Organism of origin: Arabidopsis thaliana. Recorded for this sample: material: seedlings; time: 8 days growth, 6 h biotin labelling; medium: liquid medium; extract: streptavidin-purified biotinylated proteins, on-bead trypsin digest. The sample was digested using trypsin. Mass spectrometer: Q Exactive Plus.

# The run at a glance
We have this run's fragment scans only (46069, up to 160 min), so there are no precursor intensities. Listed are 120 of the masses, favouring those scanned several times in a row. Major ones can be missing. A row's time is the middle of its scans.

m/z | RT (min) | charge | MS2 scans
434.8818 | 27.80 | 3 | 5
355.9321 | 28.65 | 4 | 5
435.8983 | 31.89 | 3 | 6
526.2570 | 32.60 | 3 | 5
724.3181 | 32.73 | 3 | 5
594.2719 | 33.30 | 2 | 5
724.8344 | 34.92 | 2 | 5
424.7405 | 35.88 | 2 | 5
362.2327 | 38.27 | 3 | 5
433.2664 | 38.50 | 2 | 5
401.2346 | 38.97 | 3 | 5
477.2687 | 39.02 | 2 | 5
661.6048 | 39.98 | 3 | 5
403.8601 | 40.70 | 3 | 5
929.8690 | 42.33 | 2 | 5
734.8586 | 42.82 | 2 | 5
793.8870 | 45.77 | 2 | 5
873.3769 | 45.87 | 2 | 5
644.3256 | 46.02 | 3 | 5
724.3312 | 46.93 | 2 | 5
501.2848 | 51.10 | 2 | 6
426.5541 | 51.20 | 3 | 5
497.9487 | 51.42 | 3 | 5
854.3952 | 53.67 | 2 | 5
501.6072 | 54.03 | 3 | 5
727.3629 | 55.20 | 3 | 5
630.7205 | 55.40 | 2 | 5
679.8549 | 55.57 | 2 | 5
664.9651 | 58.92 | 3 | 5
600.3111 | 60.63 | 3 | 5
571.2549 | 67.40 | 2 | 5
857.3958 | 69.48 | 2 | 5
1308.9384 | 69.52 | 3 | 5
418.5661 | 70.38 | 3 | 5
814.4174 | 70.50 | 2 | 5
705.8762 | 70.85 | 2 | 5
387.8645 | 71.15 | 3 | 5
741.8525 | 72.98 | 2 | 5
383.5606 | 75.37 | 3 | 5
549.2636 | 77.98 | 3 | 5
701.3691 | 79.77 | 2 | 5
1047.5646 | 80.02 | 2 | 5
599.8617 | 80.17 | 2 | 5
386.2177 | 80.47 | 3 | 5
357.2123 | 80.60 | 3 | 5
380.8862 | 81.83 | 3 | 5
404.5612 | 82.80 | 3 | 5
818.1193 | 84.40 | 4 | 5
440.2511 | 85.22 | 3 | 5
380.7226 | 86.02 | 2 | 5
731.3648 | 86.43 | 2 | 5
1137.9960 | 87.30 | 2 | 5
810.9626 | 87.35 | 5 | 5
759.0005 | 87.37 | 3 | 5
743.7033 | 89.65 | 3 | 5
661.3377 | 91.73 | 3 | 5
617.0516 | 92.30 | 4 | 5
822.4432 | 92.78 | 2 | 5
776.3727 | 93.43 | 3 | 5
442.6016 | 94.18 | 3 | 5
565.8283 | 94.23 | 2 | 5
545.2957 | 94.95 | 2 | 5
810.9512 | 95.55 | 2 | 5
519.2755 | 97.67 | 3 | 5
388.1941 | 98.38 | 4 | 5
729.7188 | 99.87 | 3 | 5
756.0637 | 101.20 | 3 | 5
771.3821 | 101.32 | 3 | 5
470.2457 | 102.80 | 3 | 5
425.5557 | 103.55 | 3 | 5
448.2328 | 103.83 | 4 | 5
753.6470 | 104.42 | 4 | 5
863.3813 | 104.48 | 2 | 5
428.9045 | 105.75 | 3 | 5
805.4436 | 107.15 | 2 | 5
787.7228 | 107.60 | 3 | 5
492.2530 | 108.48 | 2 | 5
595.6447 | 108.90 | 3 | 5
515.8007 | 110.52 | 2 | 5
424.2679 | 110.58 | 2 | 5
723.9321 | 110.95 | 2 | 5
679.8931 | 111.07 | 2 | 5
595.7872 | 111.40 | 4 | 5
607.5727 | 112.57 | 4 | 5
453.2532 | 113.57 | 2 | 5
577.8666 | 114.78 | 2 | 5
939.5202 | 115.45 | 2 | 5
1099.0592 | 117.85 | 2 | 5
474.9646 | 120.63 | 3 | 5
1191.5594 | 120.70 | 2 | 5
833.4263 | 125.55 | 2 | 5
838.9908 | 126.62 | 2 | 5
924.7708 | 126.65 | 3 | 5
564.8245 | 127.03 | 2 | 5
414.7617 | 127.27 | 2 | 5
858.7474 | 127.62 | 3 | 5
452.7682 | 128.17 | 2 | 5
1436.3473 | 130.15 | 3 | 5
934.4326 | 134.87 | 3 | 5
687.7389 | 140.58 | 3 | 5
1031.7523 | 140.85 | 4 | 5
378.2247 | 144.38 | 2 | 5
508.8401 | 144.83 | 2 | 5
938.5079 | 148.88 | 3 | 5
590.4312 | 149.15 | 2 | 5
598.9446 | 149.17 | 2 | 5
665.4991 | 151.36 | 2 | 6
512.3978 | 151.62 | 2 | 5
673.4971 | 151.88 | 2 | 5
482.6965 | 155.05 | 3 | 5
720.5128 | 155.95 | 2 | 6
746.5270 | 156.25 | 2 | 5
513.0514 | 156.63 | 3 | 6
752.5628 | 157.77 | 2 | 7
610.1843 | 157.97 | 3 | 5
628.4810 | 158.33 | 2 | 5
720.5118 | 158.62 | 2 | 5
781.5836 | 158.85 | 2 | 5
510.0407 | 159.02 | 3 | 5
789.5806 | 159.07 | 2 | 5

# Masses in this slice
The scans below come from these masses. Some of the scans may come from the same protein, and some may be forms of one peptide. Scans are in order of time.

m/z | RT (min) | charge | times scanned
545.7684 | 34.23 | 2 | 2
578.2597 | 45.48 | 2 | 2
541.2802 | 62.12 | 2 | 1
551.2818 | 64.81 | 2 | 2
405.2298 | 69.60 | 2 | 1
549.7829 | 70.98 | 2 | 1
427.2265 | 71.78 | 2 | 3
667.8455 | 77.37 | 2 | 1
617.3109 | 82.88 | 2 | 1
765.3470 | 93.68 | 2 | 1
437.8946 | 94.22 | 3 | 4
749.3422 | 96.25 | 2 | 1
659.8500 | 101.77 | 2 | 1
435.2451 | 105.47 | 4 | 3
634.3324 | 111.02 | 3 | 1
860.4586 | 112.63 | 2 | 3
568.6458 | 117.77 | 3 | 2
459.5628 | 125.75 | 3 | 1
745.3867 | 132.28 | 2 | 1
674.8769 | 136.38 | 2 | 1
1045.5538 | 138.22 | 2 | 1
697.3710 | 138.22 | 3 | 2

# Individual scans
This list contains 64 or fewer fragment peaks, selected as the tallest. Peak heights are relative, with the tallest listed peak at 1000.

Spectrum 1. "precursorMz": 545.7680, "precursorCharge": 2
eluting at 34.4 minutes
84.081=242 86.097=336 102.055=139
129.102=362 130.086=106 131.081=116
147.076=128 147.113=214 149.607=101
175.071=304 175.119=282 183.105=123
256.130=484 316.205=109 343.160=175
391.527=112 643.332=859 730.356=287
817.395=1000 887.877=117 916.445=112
Likeliest peptide: SSVSSPSHFR
Confidence in the match: confident
From: Uridine/cytidine kinase UKL1, chloroplastic (UKL2, Q9LK34)
Annotated peaks: 175.119 y1; 643.332 y5; 730.356 y6; 817.395 y7; 175.071 b2; 256.130 b3-H2O; 343.160 b4-H2O; 147.076 a2

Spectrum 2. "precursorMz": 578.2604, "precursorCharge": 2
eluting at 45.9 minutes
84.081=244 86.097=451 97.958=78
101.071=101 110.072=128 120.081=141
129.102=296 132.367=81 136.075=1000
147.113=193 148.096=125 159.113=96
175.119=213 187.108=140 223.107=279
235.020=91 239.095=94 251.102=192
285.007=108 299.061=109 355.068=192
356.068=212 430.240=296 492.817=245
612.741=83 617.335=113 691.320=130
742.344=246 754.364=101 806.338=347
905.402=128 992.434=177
Likeliest peptide: YSVDM[+15.9949]NPGTR
Confidence in the match: confident
From: Pyruvate dehydrogenase E1 component subunit alpha (AT9943_LOCUS7, A0A7G2DRX4)
Annotated peaks: 175.119 y1; 430.240 y4; 691.320 y6; 806.338 y7; 905.402 y8; 992.434 y9; 251.102 b2; 742.344 y7-CH4SO; 223.107 a2; 159.113 int(SV-CO); 187.108 int(SV); 136.075 Y immonium

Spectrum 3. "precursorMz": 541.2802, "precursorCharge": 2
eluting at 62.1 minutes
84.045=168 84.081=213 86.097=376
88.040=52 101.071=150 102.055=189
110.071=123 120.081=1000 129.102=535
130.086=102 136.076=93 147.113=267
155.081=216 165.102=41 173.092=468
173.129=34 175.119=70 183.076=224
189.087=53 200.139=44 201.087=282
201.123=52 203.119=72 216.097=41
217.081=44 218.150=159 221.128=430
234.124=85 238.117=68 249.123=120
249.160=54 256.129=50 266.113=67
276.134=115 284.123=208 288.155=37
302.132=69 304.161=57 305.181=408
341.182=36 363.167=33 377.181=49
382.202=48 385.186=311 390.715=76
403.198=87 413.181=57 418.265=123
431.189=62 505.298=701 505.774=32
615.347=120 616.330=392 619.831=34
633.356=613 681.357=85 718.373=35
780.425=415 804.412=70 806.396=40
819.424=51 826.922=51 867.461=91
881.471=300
Likeliest peptide: EATFQSLSAK
Confidence in the match: confident
From: TIP41-like protein (TIP41L, Q8VXY4)
Annotated peaks: 147.113 y1; 218.150 y2; 305.181 y3; 418.265 y4; 505.298 y5; 633.356 y6; 780.425 y7; 390.715 y7++; 881.471 y8; 201.087 b2; 302.132 b3; 129.102 y1-H2O; 130.086 y1-NH3; 200.139 y2-H2O; 201.123 y2-NH3; 288.155 y3-NH3; 615.347 y6-H2O; 616.330 y6-NH3; 382.202 y7-NH3++; 183.076 b2-H2O; 284.123 b3-H2O; 431.189 b4-H2O; 102.055 a1; 173.092 a2; 216.097 int(QS); 221.128 int(TF-CO); 249.123 int(TF); 276.134 int(FQ); 363.167 int(FQS); 377.181 int(TFQ); 84.045 E-H2O immonium; 84.081 K-NH3 immonium; 86.097 L/I immonium; 101.071 Q immonium; 120.081 F immonium

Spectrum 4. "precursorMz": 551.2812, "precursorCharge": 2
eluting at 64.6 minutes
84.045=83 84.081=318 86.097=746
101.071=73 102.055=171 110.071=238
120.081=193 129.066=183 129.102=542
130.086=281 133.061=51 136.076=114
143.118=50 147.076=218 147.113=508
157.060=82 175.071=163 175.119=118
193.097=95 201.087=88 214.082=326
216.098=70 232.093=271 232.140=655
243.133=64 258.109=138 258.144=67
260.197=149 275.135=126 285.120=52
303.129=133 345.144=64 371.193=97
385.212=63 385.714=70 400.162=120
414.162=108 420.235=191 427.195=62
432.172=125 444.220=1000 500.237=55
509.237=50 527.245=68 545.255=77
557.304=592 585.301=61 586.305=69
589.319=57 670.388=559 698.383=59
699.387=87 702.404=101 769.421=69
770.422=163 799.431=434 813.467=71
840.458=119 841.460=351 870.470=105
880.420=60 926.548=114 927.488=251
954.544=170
Likeliest peptide: SSGAELLPDGR
Confidence in the match: confident
From: TIP41-like protein (TIP41L, Q8VXY4)
Annotated peaks: 175.119 y1; 232.140 y2; 444.220 y4; 557.304 y5; 670.388 y6; 799.431 y7; 870.470 y8; 927.488 y9; 175.071 b2; 232.093 b3; 303.129 b4; 432.172 b5; 545.255 b6; 427.195 y4-NH3; 157.060 b2-H2O; 214.082 b3-H2O; 285.120 b4-H2O; 414.162 b5-H2O; 527.245 b6-H2O; 147.076 a2; 275.135 a4; 101.071 int(GA-CO); 129.066 int(GA); 201.087 int(AE); 216.098 int(SGA); 243.133 int(EL); 258.109 int(GAE); 371.193 int(GAEL); 84.045 E-H2O immonium; 86.097 L/I immonium; 102.055 E immonium
Further peaks fit a co-eluting peptide: RVEAEIAALK [z=2] - 147.113 y1; 260.197 y2; 585.301 b5; 698.383 b6; 769.421 b7; 840.458 b8

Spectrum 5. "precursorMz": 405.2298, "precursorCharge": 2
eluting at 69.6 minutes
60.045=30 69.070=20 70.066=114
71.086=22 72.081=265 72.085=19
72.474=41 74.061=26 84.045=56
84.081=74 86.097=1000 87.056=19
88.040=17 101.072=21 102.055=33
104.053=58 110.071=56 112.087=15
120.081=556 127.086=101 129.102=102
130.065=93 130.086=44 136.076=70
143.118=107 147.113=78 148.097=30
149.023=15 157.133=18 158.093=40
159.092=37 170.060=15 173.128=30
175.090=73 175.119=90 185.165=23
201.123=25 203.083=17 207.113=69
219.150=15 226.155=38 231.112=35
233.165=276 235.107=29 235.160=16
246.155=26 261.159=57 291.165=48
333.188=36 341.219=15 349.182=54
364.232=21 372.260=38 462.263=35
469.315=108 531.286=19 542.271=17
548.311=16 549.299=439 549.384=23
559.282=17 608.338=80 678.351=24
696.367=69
Likeliest peptide: LFSISSR
Confidence in the match: confident
From: At5g27400 (At5g27400, Q84TD5)
Annotated peaks: 175.119 y1; 349.182 y3; 462.263 y4; 549.299 y5; 696.367 y6; 261.159 b2; 548.311 b5; 158.093 y1-NH3; 531.286 y5-H2O; 678.351 y6-H2O; 233.165 a2; 173.128 int(SI-CO); 201.123 int(SI); 207.113 int(FS-CO); 235.107 int(FS); 60.045 S immonium; 86.097 L/I immonium; 112.087 R-NH3 immonium; 120.081 F immonium

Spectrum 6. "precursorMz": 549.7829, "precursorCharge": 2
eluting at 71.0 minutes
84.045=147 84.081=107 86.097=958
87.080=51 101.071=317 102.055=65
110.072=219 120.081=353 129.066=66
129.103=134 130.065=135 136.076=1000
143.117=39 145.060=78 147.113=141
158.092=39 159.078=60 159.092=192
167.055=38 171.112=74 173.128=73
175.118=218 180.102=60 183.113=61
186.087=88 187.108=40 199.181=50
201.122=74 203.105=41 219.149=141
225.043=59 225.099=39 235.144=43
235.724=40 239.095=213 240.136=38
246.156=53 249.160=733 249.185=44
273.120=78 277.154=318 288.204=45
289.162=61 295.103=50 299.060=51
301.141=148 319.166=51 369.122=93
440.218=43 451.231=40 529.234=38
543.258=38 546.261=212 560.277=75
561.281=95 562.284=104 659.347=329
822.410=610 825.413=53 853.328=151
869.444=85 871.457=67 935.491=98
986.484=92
Likeliest peptide: YLYLQENR
Confidence in the match: confident
From: Leucine-rich repeat (LRR) family protein (MFB13.23, F4K217)
Annotated peaks: 175.118 y1; 289.162 y2; 546.261 y4; 659.347 y5; 822.410 y6; 935.491 y7; 277.154 b2; 440.218 b3; 158.092 y1-NH3; 529.234 y4-NH3; 249.160 a2; 84.045 E-H2O immonium; 86.097 L/I immonium; 101.071 Q immonium; 102.055 E immonium; 136.076 Y immonium

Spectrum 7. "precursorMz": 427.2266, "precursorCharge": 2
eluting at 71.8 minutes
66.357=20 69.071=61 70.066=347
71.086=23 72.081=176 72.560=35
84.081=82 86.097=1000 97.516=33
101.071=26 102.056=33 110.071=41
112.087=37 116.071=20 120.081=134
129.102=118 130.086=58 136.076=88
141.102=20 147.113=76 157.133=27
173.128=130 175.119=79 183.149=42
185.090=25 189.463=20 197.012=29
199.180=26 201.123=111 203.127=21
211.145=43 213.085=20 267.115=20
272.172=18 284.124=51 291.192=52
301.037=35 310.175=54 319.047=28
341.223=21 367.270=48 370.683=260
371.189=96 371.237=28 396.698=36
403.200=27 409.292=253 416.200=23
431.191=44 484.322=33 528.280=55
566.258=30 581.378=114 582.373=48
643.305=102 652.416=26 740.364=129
Likeliest peptide: IPDAFYK
Confidence in the match: confident
From: Leucine-rich repeat (LRR) family protein (MFB13.23, F4K217)
Annotated peaks: 147.113 y1; 310.175 y2; 528.280 y4; 643.305 y5; 740.364 y6; 370.683 y6++; 211.145 b2; 129.102 y1-H2O; 130.086 y1-NH3; 183.149 a2; 185.090 int(PD-CO); 213.085 int(PD); 284.124 int(PDA); 431.191 int(PDAF); 70.066 P immonium; 84.081 K-NH3 immonium; 86.097 L/I immonium; 120.081 F immonium; 136.076 Y immonium

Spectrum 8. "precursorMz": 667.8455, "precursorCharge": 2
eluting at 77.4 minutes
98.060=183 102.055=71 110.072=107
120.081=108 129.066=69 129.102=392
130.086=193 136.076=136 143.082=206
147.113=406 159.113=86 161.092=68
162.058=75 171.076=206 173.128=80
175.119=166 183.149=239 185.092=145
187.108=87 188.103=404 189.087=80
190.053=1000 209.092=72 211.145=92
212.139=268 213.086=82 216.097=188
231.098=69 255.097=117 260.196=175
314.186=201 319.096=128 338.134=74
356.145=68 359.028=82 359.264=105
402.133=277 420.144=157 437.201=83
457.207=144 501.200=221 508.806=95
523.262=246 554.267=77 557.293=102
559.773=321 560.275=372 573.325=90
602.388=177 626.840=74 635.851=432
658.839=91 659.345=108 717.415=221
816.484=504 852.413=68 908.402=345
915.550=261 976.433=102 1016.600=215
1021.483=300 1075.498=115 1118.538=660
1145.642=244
Likeliest peptide: [+42.0106]-M[+15.9949]ETVVDKDVLK
Confidence in the match: confident
From: TIP41-like protein (TIP41L, Q8VXY4)
Annotated peaks: 147.113 y1; 260.196 y2; 359.264 y3; 602.388 y5; 717.415 y6; 816.484 y7; 915.550 y8; 1016.600 y9; 508.806 y9++; 1145.642 y10; 573.325 y10++; 190.053 b1; 319.096 b2; 420.144 b3; 976.433 b8; 1075.498 b9; 129.102 y1-H2O; 130.086 y1-NH3; 255.097 b2-CH4SO; 356.145 b3-CH4SO; 402.133 b3-H2O; 501.200 b4-H2O; 162.058 a1; 635.851 parent-CH4SO++; 658.839 parent-H2O++; 213.086 int(ET-H2O); 231.098 int(ET); 102.055 E immonium; 659.345 parent-H2O++ M+1

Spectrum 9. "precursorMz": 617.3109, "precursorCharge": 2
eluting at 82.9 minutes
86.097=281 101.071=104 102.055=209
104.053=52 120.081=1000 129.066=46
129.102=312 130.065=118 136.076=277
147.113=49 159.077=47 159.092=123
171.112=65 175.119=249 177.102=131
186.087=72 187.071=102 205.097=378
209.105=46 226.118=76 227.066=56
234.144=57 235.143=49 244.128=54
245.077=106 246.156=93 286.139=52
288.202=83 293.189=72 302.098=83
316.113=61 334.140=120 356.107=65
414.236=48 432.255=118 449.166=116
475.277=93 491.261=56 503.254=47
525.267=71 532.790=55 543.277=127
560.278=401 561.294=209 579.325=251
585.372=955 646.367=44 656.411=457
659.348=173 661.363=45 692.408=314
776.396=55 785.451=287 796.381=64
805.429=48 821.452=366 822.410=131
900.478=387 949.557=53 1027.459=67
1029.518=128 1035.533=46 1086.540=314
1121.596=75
Likeliest peptide: FGEDEAPTVLR
Confidence in the match: confident
From: TIP41-like protein (TIP41L, Q8VXY4)
Annotated peaks: 175.119 y1; 288.202 y2; 585.372 y5; 293.189 y5++; 656.411 y6; 785.451 y7; 900.478 y8; 1029.518 y9; 1086.540 y10; 205.097 b2; 334.140 b3; 449.166 b4; 177.102 a2; 159.077 int(GE-CO); 187.071 int(GE); 227.066 int(ED-H2O); 245.077 int(ED); 302.098 int(GED); 316.113 int(DEA); 86.097 L/I immonium; 102.055 E immonium; 120.081 F immonium

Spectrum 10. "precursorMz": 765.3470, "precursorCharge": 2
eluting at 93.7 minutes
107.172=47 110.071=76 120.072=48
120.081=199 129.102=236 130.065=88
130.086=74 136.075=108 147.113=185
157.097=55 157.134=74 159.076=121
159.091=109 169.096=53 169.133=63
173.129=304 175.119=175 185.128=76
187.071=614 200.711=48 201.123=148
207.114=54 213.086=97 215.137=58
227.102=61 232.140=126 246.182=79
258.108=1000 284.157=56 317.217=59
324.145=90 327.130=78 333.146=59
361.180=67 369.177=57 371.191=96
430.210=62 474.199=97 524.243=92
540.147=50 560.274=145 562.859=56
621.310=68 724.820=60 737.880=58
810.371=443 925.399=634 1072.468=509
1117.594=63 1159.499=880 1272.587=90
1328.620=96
Likeliest peptide: DAALSFN[+0.9840]GTQYEGR
Confidence in the match: confident
From: Pyruvate dehydrogenase E1 component subunit alpha (AT9943_LOCUS7, A0A7G2DRX4)
Annotated peaks: 175.119 y1; 232.140 y2; 361.180 y3; 524.243 y4; 810.371 y7; 925.399 y8; 1072.468 y9; 1159.499 y10; 1272.587 y11; 187.071 b2; 258.108 b3; 371.191 b4; 159.076 a2; 157.134 int(AL-CO); 173.129 int(LS-CO); 185.128 int(AL); 201.123 int(LS); 120.081 F immonium; 136.075 Y immonium

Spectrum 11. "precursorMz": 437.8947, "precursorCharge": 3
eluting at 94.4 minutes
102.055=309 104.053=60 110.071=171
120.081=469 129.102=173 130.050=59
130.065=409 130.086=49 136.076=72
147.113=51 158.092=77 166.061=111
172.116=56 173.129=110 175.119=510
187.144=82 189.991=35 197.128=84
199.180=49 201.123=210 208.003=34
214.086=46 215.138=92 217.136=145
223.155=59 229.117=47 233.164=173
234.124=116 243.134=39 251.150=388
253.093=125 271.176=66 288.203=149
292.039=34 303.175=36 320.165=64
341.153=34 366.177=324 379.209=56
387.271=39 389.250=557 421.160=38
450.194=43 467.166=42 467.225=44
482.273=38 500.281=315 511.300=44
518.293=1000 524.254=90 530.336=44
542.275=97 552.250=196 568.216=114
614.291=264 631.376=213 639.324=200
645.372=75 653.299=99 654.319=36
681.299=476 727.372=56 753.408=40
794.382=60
Likeliest peptide: IHDWEIETLR
Confidence in the match: confident
From: TIP41-like protein (TIP41L, Q8VXY4)
Annotated peaks: 175.119 y1; 288.203 y2; 389.250 y3; 518.293 y4; 631.376 y5; 251.150 b2; 366.177 b3; 552.250 b4; 681.299 b5; 341.153 b5++; 794.382 b6; 158.092 y1-NH3; 271.176 y2-NH3; 500.281 y4-H2O; 223.155 a2; 653.299 a5; 187.144 int(TL-CO); 197.128 int(TL-H2O); 215.138 int(TL); 243.134 int(EI); 253.093 int(HD); 568.216 int(HDWE); 102.055 E immonium; 110.071 H immonium

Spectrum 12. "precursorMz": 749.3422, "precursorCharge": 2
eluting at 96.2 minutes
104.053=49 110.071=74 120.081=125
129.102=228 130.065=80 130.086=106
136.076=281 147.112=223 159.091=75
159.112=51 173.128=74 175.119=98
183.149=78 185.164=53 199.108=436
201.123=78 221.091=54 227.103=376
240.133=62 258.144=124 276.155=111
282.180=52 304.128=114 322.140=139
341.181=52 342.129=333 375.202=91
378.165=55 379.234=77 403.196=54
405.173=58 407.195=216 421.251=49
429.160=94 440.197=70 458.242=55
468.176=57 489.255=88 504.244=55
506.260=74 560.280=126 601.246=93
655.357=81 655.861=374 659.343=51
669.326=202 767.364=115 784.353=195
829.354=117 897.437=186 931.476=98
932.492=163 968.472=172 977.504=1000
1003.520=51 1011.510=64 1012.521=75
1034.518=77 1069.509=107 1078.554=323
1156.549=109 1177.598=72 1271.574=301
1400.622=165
Likeliest peptide: PEDSTAIDYVMEK
Confidence in the match: confident
From: Uridine/cytidine kinase UKL1, chloroplastic (UKL2, Q9LK34)
Annotated peaks: 147.112 y1; 276.155 y2; 407.195 y3; 506.260 y4; 669.326 y5; 784.353 y6; 897.437 y7; 968.472 y8; 1156.549 y10; 1271.574 y11; 1400.622 y12; 227.103 b2; 342.129 b3; 429.160 b4; 601.246 b6; 829.354 b8; 129.102 y1-H2O; 130.086 y1-NH3; 258.144 y2-H2O; 199.108 a2; 378.165 int(DYV); 104.053 M immonium; 136.076 Y immonium
Further peaks fit a co-eluting peptide: YGTVTPISGSDFVR [z=2] - 175.119 y1; 221.091 b2; 322.140 b3; 767.364 y7; 977.504 y9; 1078.554 y10

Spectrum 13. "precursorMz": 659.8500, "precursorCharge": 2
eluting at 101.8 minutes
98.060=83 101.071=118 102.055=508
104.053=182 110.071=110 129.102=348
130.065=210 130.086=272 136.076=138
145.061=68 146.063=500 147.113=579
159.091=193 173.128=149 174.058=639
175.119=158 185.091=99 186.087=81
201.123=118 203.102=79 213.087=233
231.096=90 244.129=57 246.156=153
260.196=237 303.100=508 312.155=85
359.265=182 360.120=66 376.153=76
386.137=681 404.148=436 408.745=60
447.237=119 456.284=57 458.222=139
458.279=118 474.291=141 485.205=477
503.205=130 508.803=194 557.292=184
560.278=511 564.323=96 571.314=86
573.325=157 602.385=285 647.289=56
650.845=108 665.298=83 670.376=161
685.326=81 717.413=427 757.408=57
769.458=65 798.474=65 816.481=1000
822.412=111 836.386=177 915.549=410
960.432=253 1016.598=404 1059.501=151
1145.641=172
Against scan 8, the neutral mass is about 15.99 Da lighter. The peaks in common include scan 8's y5, y6, y7, y8, y9, y9++, y10 and y10++. Moved by the same mass: that scan's b1 to 174.058, b2 to 303.100, b3 to 404.148, b8 to 960.432, b9 to 1059.501.
Likeliest peptide: [+42.0106]-METVVDKDVLK
Confidence in the match: confident
From: TIP41-like protein (TIP41L, Q8VXY4)
Annotated peaks: 147.113 y1; 260.196 y2; 359.265 y3; 474.291 y4; 602.385 y5; 717.413 y6; 816.481 y7; 408.745 y7++; 915.549 y8; 458.279 y8++; 1016.598 y9; 508.803 y9++; 1145.641 y10; 573.325 y10++; 174.058 b1; 303.100 b2; 404.148 b3; 960.432 b8; 1059.501 b9; 129.102 y1-H2O; 130.086 y1-NH3; 456.284 y4-H2O; 798.474 y7-H2O; 564.323 y10-H2O++; 386.137 b3-H2O; 485.205 b4-H2O; 146.063 a1; 376.153 a3; 650.845 parent-H2O++; 173.128 int(TV-CO); 201.123 int(TV); 203.102 int(ET-CO); 213.087 int(ET-H2O); 231.096 int(ET); 244.129 int(DK); 458.222 int(VDKD); 102.055 E immonium; 104.053 M immonium

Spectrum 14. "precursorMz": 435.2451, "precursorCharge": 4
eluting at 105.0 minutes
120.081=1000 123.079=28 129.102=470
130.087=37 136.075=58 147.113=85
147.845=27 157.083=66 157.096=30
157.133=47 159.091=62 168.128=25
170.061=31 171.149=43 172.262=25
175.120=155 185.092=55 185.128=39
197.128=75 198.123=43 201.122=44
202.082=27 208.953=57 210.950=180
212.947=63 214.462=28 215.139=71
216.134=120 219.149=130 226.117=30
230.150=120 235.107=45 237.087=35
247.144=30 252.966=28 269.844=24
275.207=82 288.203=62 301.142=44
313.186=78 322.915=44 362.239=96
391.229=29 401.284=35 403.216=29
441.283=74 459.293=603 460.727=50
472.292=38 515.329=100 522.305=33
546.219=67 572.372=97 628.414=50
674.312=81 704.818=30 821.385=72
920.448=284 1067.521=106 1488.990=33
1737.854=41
Likeliest peptide: FVKPAFDDFVLPSKK
Confidence in the match: confident
From: Uridine/cytidine kinase UKL1, chloroplastic (UKL2, Q9LK34) (or a close relative)
Annotated peaks: 147.113 y1; 275.207 y2; 362.239 y3; 459.293 y4; 230.150 y4++; 572.372 y5; 247.144 b2; 472.292 b4; 403.216 b7++; 920.448 b8; 460.727 b8++; 1067.521 b9; 129.102 y1-H2O; 130.087 y1-NH3; 441.283 y4-H2O; 219.149 a2; 157.096 int(PS-CO); 185.092 int(PS); 198.123 int(SK-H2O); 216.134 int(SK); 313.186 int(PSK); 546.219 int(PAFDD); 120.081 F immonium

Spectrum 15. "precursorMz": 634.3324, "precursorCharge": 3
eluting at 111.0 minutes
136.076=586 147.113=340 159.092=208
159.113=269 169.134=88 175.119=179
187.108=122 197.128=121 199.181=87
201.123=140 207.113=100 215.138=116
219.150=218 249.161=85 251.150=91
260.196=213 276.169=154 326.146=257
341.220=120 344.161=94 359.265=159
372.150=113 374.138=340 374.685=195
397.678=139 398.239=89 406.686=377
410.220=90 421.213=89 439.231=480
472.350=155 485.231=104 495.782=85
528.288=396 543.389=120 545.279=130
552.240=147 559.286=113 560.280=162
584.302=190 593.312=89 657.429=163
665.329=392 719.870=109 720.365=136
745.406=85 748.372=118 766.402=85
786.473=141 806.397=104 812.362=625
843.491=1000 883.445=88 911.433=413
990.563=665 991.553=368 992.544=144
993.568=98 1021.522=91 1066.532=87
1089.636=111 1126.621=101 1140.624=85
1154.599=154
Likeliest peptide: TSHLPEM[+15.9949]VFGENALVLK
Confidence in the match: confident
From: TIP41-like protein (TIP41L, Q8VXY4)
Annotated peaks: 147.113 y1; 260.196 y2; 359.265 y3; 472.350 y4; 543.389 y5; 657.429 y6; 786.473 y7; 843.491 y8; 990.563 y9; 495.782 y9++; 1089.636 y10; 326.146 b3; 439.231 b4; 665.329 b6; 812.362 b7; 406.686 b7++; 911.433 b8; 421.213 b4-H2O; 397.678 b7-H2O++; 251.150 int(HL); 372.150 int(GENA); 374.138 int(PEM[+15.9949]); 398.239 int(NALV)

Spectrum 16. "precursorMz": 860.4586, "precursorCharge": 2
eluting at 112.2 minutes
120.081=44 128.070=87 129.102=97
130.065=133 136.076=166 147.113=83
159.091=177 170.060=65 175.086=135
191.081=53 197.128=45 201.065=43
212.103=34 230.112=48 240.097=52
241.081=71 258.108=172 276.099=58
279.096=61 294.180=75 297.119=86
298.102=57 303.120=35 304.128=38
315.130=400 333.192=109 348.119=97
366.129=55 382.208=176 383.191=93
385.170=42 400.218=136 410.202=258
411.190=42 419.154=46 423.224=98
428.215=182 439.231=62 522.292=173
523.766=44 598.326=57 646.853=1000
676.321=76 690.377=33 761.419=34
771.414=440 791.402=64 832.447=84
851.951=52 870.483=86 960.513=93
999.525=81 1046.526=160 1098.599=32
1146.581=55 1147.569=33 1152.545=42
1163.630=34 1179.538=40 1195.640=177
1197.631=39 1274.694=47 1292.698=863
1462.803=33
Likeliest peptide: QEGLPPVEVPAAAQWK
Confidence in the match: confident
From: TIP41-like protein (TIP41L, Q8VXY4)
Annotated peaks: 147.113 y1; 333.192 y2; 771.414 y7; 870.483 y8; 999.525 y9; 1098.599 y10; 1195.640 y11; 598.326 y11++; 1292.698 y12; 646.853 y12++; 1462.803 y14; 258.108 b2; 315.130 b3; 428.215 b4; 129.102 y1-H2O; 1274.694 y12-H2O; 240.097 b2-H2O; 241.081 b2-NH3; 297.119 b3-H2O; 298.102 b3-NH3; 410.202 b4-H2O; 411.190 b4-NH3; 230.112 a2; 400.218 a4; 197.128 int(PV); 294.180 int(PPV); 423.224 int(PPVE); 439.231 int(PAAAQ); 522.292 int(PPVEV); 159.091 W immonium

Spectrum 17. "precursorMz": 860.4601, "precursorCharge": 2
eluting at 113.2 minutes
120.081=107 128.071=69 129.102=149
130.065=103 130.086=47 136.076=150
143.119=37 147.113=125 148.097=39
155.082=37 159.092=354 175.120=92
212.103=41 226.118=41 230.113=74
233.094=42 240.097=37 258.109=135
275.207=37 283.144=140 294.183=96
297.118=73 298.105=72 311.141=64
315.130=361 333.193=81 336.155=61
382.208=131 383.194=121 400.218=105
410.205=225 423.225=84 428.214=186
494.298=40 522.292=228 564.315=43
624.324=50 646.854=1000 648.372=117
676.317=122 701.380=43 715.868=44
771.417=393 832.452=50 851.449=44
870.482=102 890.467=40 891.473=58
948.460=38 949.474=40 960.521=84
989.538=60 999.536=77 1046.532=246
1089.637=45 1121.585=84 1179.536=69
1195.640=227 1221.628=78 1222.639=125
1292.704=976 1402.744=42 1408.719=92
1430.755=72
Same precursor as scan 16. Shared peaks include scan 16's y1, y2, y7, y8, y9, y11, y12 and y12++.
Likeliest peptide: QEGLPPVEVPAAAQWK
Confidence in the match: confident
From: TIP41-like protein (TIP41L, Q8VXY4)
Annotated peaks: 147.113 y1; 333.193 y2; 771.417 y7; 870.482 y8; 999.536 y9; 1195.640 y11; 1292.704 y12; 646.854 y12++; 258.109 b2; 315.130 b3; 428.214 b4; 129.102 y1-H2O; 130.086 y1-NH3; 240.097 b2-H2O; 297.118 b3-H2O; 298.105 b3-NH3; 410.205 b4-H2O; 230.113 a2; 400.218 a4; 851.449 parent-H2O++; 294.183 int(PPV); 423.225 int(PPVE); 522.292 int(PPVEV); 159.092 W immonium

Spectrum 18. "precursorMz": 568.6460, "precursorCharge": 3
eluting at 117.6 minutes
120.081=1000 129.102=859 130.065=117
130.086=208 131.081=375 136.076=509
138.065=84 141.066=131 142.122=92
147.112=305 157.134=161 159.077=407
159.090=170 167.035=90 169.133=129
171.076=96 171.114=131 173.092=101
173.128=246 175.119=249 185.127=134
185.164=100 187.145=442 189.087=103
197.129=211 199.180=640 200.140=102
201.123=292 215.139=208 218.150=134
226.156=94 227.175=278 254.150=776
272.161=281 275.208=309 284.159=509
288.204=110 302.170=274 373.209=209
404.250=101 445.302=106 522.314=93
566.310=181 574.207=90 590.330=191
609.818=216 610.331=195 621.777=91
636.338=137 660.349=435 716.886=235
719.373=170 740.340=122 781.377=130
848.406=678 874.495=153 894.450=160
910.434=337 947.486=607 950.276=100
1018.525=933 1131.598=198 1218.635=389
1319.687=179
Likeliest peptide: GTILTSLAVEEWEKK
Confidence in the match: confident
From: TIP41-like protein (TIP41L, Q8VXY4)
Annotated peaks: 147.112 y1; 275.208 y2; 404.250 y3; 590.330 y4; 719.373 y5; 848.406 y6; 947.486 y7; 1018.525 y8; 1131.598 y9; 566.310 y9++; 1218.635 y10; 609.818 y10++; 1319.687 y11; 660.349 y11++; 716.886 y12++; 159.077 b2; 272.161 b3; 129.102 y1-H2O; 130.086 y1-NH3; 141.066 b2-H2O; 254.150 b3-H2O; 131.081 a2; 157.134 int(LA-CO); 171.076 int(TS-H2O); 171.114 int(AV); 173.128 int(SL-CO); 185.127 int(LA); 187.145 int(TI-CO); 189.087 int(TS); 197.129 int(TI-H2O); 199.180 int(IL-CO); 201.123 int(SL); 215.139 int(TI); 227.175 int(IL); 284.159 int(LTS-H2O); 302.170 int(LTS); 373.209 int(TSLA); 159.090 W immonium

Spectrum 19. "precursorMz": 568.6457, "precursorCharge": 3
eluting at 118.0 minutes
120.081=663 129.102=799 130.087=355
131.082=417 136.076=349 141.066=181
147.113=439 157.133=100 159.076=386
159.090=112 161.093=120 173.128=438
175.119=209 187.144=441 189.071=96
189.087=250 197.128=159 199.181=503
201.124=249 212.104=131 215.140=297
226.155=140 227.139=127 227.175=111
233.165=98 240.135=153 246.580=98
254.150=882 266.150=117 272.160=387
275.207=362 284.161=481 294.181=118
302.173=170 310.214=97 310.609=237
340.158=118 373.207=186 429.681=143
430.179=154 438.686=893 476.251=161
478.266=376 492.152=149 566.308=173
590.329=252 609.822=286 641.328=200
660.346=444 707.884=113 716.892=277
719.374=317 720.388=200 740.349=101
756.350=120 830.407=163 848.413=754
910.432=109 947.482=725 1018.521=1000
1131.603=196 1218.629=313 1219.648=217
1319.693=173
The same precursor as scan 18 and at about the same time. The peaks in common include that scan's y8, y9, y9++, y10, y10++, y11, y11++ and y12++.
Likeliest peptide: GTILTSLAVEEWEKK
Confidence in the match: confident
From: TIP41-like protein (TIP41L, Q8VXY4)
Annotated peaks: 147.113 y1; 275.207 y2; 590.329 y4; 719.374 y5; 848.413 y6; 947.482 y7; 1018.521 y8; 1131.603 y9; 566.308 y9++; 1218.629 y10; 609.822 y10++; 1319.693 y11; 660.346 y11++; 716.892 y12++; 159.076 b2; 272.160 b3; 129.102 y1-H2O; 130.087 y1-NH3; 830.407 y6-H2O; 707.884 y12-H2O++; 141.066 b2-H2O; 254.150 b3-H2O; 131.082 a2; 161.093 int(TS-CO); 173.128 int(SL-CO); 187.144 int(TI-CO); 189.087 int(TS); 197.128 int(TI-H2O); 199.181 int(IL-CO); 201.124 int(SL); 215.140 int(TI); 227.175 int(IL); 284.161 int(LTS-H2O); 302.173 int(LTS); 373.207 int(TSLA); 159.090 W immonium

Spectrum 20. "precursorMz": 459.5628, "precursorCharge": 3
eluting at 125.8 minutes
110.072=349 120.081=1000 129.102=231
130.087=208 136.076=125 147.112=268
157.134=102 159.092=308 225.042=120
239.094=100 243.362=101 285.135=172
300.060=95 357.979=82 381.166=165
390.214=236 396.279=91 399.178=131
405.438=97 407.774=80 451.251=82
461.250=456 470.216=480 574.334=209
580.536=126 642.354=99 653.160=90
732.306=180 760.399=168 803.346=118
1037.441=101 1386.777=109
Likeliest peptide: HFNAFDALAGWK
Confidence in the match: confident
From: TIP41-like protein (TIP41L, Q8VXY4)
Annotated peaks: 147.112 y1; 390.214 y3; 461.250 y4; 574.334 y5; 760.399 y7; 285.135 b2; 399.178 b3; 470.216 b4; 732.306 b6; 803.346 b7; 129.102 y1-H2O; 130.087 y1-NH3; 381.166 b3-H2O; 110.072 H immonium; 120.081 F immonium; 159.092 W immonium

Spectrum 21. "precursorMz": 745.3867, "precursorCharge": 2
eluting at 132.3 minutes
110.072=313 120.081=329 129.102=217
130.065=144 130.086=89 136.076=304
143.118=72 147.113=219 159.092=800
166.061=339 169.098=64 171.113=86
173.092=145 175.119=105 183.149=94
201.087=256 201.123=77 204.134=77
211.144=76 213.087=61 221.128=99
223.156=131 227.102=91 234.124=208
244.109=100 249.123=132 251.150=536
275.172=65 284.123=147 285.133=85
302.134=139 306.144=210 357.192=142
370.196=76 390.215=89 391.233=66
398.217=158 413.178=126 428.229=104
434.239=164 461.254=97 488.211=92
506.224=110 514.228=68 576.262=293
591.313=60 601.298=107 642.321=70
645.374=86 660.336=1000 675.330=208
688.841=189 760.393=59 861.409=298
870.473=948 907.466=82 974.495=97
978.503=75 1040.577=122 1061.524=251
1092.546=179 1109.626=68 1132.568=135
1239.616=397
Relative to scan 20, the neutral mass is about 113.09 Da heavier. Shared peaks include scan 20's y1, y3, y4 and y7. Moved by the same mass: that scan's b2 to 398.217 (b3 here).
Likeliest peptide: IHFNAFDALAGWK
Confidence in the match: confident
From: TIP41-like protein (TIP41L, Q8VXY4)
Annotated peaks: 147.113 y1; 390.215 y3; 461.254 y4; 645.374 y6; 760.393 y7; 907.466 y8; 978.503 y9; 1092.546 y10; 1239.616 y11; 688.841 y12++; 251.150 b2; 398.217 b3; 129.102 y1-H2O; 130.086 y1-NH3; 223.156 a2; 428.229 int(LAGW); 110.072 H immonium; 120.081 F immonium; 159.092 W immonium

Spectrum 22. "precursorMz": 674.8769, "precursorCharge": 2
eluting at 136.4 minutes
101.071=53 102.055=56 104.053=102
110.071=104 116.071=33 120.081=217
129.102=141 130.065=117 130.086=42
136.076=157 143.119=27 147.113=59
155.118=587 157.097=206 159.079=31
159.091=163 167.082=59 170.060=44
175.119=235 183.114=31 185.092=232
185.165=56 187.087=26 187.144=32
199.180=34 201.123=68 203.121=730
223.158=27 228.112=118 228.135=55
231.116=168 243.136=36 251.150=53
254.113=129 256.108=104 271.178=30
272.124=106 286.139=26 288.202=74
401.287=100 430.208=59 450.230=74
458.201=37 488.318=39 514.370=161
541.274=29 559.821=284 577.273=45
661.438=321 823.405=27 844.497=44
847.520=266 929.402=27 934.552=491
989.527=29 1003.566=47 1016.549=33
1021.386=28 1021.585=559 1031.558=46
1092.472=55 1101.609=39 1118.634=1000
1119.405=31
Likeliest peptide: VMPSSWFLLLR
Confidence in the match: confident
From: TIP41-like protein (TIP41L, Q8VXY4)
Annotated peaks: 175.119 y1; 288.202 y2; 401.287 y3; 514.370 y4; 661.438 y5; 847.520 y6; 934.552 y7; 1021.585 y8; 1118.634 y9; 559.821 y9++; 231.116 b2; 271.178 y2-NH3; 1003.566 y8-H2O; 1101.609 y9-NH3; 203.121 a2; 157.097 int(PS-CO); 167.082 int(PS-H2O); 185.092 int(PS); 254.113 int(PSS-H2O); 272.124 int(PSS); 458.201 int(PSSW); 104.053 M immonium; 120.081 F immonium; 159.091 W immonium

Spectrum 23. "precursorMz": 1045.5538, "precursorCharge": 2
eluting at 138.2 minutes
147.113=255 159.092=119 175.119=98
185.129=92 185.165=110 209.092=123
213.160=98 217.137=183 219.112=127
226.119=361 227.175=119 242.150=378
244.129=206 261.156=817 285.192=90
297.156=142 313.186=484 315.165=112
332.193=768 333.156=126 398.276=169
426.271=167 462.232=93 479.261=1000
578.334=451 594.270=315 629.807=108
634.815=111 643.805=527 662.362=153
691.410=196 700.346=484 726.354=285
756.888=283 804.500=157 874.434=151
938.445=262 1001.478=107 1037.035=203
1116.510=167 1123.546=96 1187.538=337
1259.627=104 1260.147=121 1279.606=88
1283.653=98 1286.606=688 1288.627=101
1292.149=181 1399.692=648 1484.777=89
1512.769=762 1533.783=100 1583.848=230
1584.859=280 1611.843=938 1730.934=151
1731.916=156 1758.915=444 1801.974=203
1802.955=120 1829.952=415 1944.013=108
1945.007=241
Likeliest peptide: MLNEDELRDAVLLVFANK
Confidence in the match: confident
From: ADP-ribosylation factor 1 (ARF1, P36397) (or a close relative)
Annotated peaks: 147.113 y1; 261.156 y2; 332.193 y3; 479.261 y4; 578.334 y5; 691.410 y6; 804.500 y7; 1731.916 y15; 1001.478 b8; 1116.510 b9; 1187.538 b10; 594.270 b10++; 1286.606 b11; 643.805 b11++; 1399.692 b12; 700.346 b12++; 1512.769 b13; 756.888 b13++; 1611.843 b14; 1758.915 b15; 1829.952 b16; 1944.013 b17; 244.129 y2-NH3; 315.165 y3-NH3; 462.232 y4-NH3; 1584.859 y14-H2O; 217.137 a2; 1484.777 a13; 1583.848 a14; 1037.035 parent-NH3++; 185.165 int(VL-CO); 213.160 int(VL); 219.112 int(FA); 227.175 int(LL); 333.156 int(FAN); 1945.007 b17 M+1

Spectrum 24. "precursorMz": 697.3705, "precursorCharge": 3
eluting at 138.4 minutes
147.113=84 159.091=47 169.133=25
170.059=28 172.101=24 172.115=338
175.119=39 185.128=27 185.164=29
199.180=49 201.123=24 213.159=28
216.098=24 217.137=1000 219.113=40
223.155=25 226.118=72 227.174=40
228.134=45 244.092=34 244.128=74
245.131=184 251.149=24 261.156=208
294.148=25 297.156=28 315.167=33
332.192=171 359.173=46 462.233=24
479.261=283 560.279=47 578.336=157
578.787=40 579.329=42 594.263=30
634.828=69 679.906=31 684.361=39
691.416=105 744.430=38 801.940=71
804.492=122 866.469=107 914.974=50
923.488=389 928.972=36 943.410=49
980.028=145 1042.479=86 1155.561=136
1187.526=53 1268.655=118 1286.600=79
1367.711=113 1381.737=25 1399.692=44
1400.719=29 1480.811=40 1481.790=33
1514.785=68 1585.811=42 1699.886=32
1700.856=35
The same neutral mass as scan 23, at another charge and at about the same time. The peaks in common include that scan's b12, y1, y2, y3, y4, y5, y6 and y7.
Likeliest peptide: MLNEDELRDAVLLVFANK
Confidence in the match: confident
From: ADP-ribosylation factor 1 (ARF1, P36397) (or a close relative)
Annotated peaks: 147.113 y1; 261.156 y2; 332.192 y3; 479.261 y4; 578.336 y5; 691.416 y6; 804.492 y7; 679.906 y12++; 744.430 y13++; 801.940 y14++; 866.469 y15++; 923.488 y16++; 980.028 y17++; 245.131 b2; 359.173 b3; 1187.526 b10; 594.263 b10++; 1286.600 b11; 1399.692 b12; 244.128 y2-NH3; 315.167 y3-NH3; 462.233 y4-NH3; 914.974 y16-NH3++; 217.137 a2; 185.164 int(VL-CO); 199.180 int(LL-CO); 213.159 int(VL); 216.098 int(NE-CO); 219.113 int(FA); 227.174 int(LL); 228.134 int(LN); 244.092 int(NE)

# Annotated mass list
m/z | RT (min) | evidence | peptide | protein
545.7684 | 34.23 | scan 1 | SSVSSPSHFR | UKL2
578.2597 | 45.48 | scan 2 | YSVDM[+15.9949]NPGTR | Pyruvate dehydrogenase E1 component subunit alpha (A0A7G2DRX4)
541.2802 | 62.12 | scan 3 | EATFQSLSAK | TIP41L
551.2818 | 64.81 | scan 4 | SSGAELLPDGR | TIP41L
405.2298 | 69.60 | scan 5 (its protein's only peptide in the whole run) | LFSISSR | At5g27400 (Q84TD5) (rests on one peptide)
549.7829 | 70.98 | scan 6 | YLYLQENR | MFB13.23
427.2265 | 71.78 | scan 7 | IPDAFYK | MFB13.23
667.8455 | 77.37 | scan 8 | [+42.0106]-M[+15.9949]ETVVDKDVLK | TIP41L
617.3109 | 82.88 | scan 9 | FGEDEAPTVLR | TIP41L
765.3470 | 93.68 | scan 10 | DAALSFN[+0.9840]GTQYEGR | Pyruvate dehydrogenase E1 component subunit alpha (A0A7G2DRX4)
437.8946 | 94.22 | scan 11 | IHDWEIETLR | TIP41L
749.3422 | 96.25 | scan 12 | PEDSTAIDYVMEK | UKL2
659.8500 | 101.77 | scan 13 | [+42.0106]-METVVDKDVLK | TIP41L
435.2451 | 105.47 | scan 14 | FVKPAFDDFVLPSKK | UKL2 (or a close relative)
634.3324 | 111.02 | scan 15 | TSHLPEM[+15.9949]VFGENALVLK | TIP41L
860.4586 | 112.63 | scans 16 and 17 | QEGLPPVEVPAAAQWK | TIP41L
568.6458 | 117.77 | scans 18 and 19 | GTILTSLAVEEWEKK | TIP41L
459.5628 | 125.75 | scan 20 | HFNAFDALAGWK | TIP41L
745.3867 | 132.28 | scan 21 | IHFNAFDALAGWK | TIP41L
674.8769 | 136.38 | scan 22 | VMPSSWFLLLR | TIP41L
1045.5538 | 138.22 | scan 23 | MLNEDELRDAVLLVFANK | ARF1 (or a close relative)
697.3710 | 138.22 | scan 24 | MLNEDELRDAVLLVFANK | ARF1 (or a close relative)

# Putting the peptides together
- Scans 1, 12 and 14: 3 peptides of Uridine/cytidine kinase UKL1, chloroplastic (UKL2, Q9LK34). These scans cover residues 2-14, 35-44 and 222-236 of its 483 residues. 1 of the peptides could also come from a close relative.
- Scans 2 and 10: 2 peptides of Pyruvate dehydrogenase E1 component subunit alpha (AT9943_LOCUS7, A0A7G2DRX4). These scans cover residues 725-734 and 809-822 of its 835 residues.
- Scans 3, 4, 8, 9, 11, 13, 15, 16, 17, 18, 19, 20, 21 and 22: 11 peptides of TIP41-like protein (TIP41L, Q8VXY4). These scans cover residues 1-22, 27-51, 54-70, 78-106, 199-209, 230-240 and 246-255 of its 290 residues.
- Scans 6 and 7: 2 peptides of Leucine-rich repeat (LRR) family protein (MFB13.23, F4K217). These scans cover residues 186-193 and 297-303 of its 339 residues.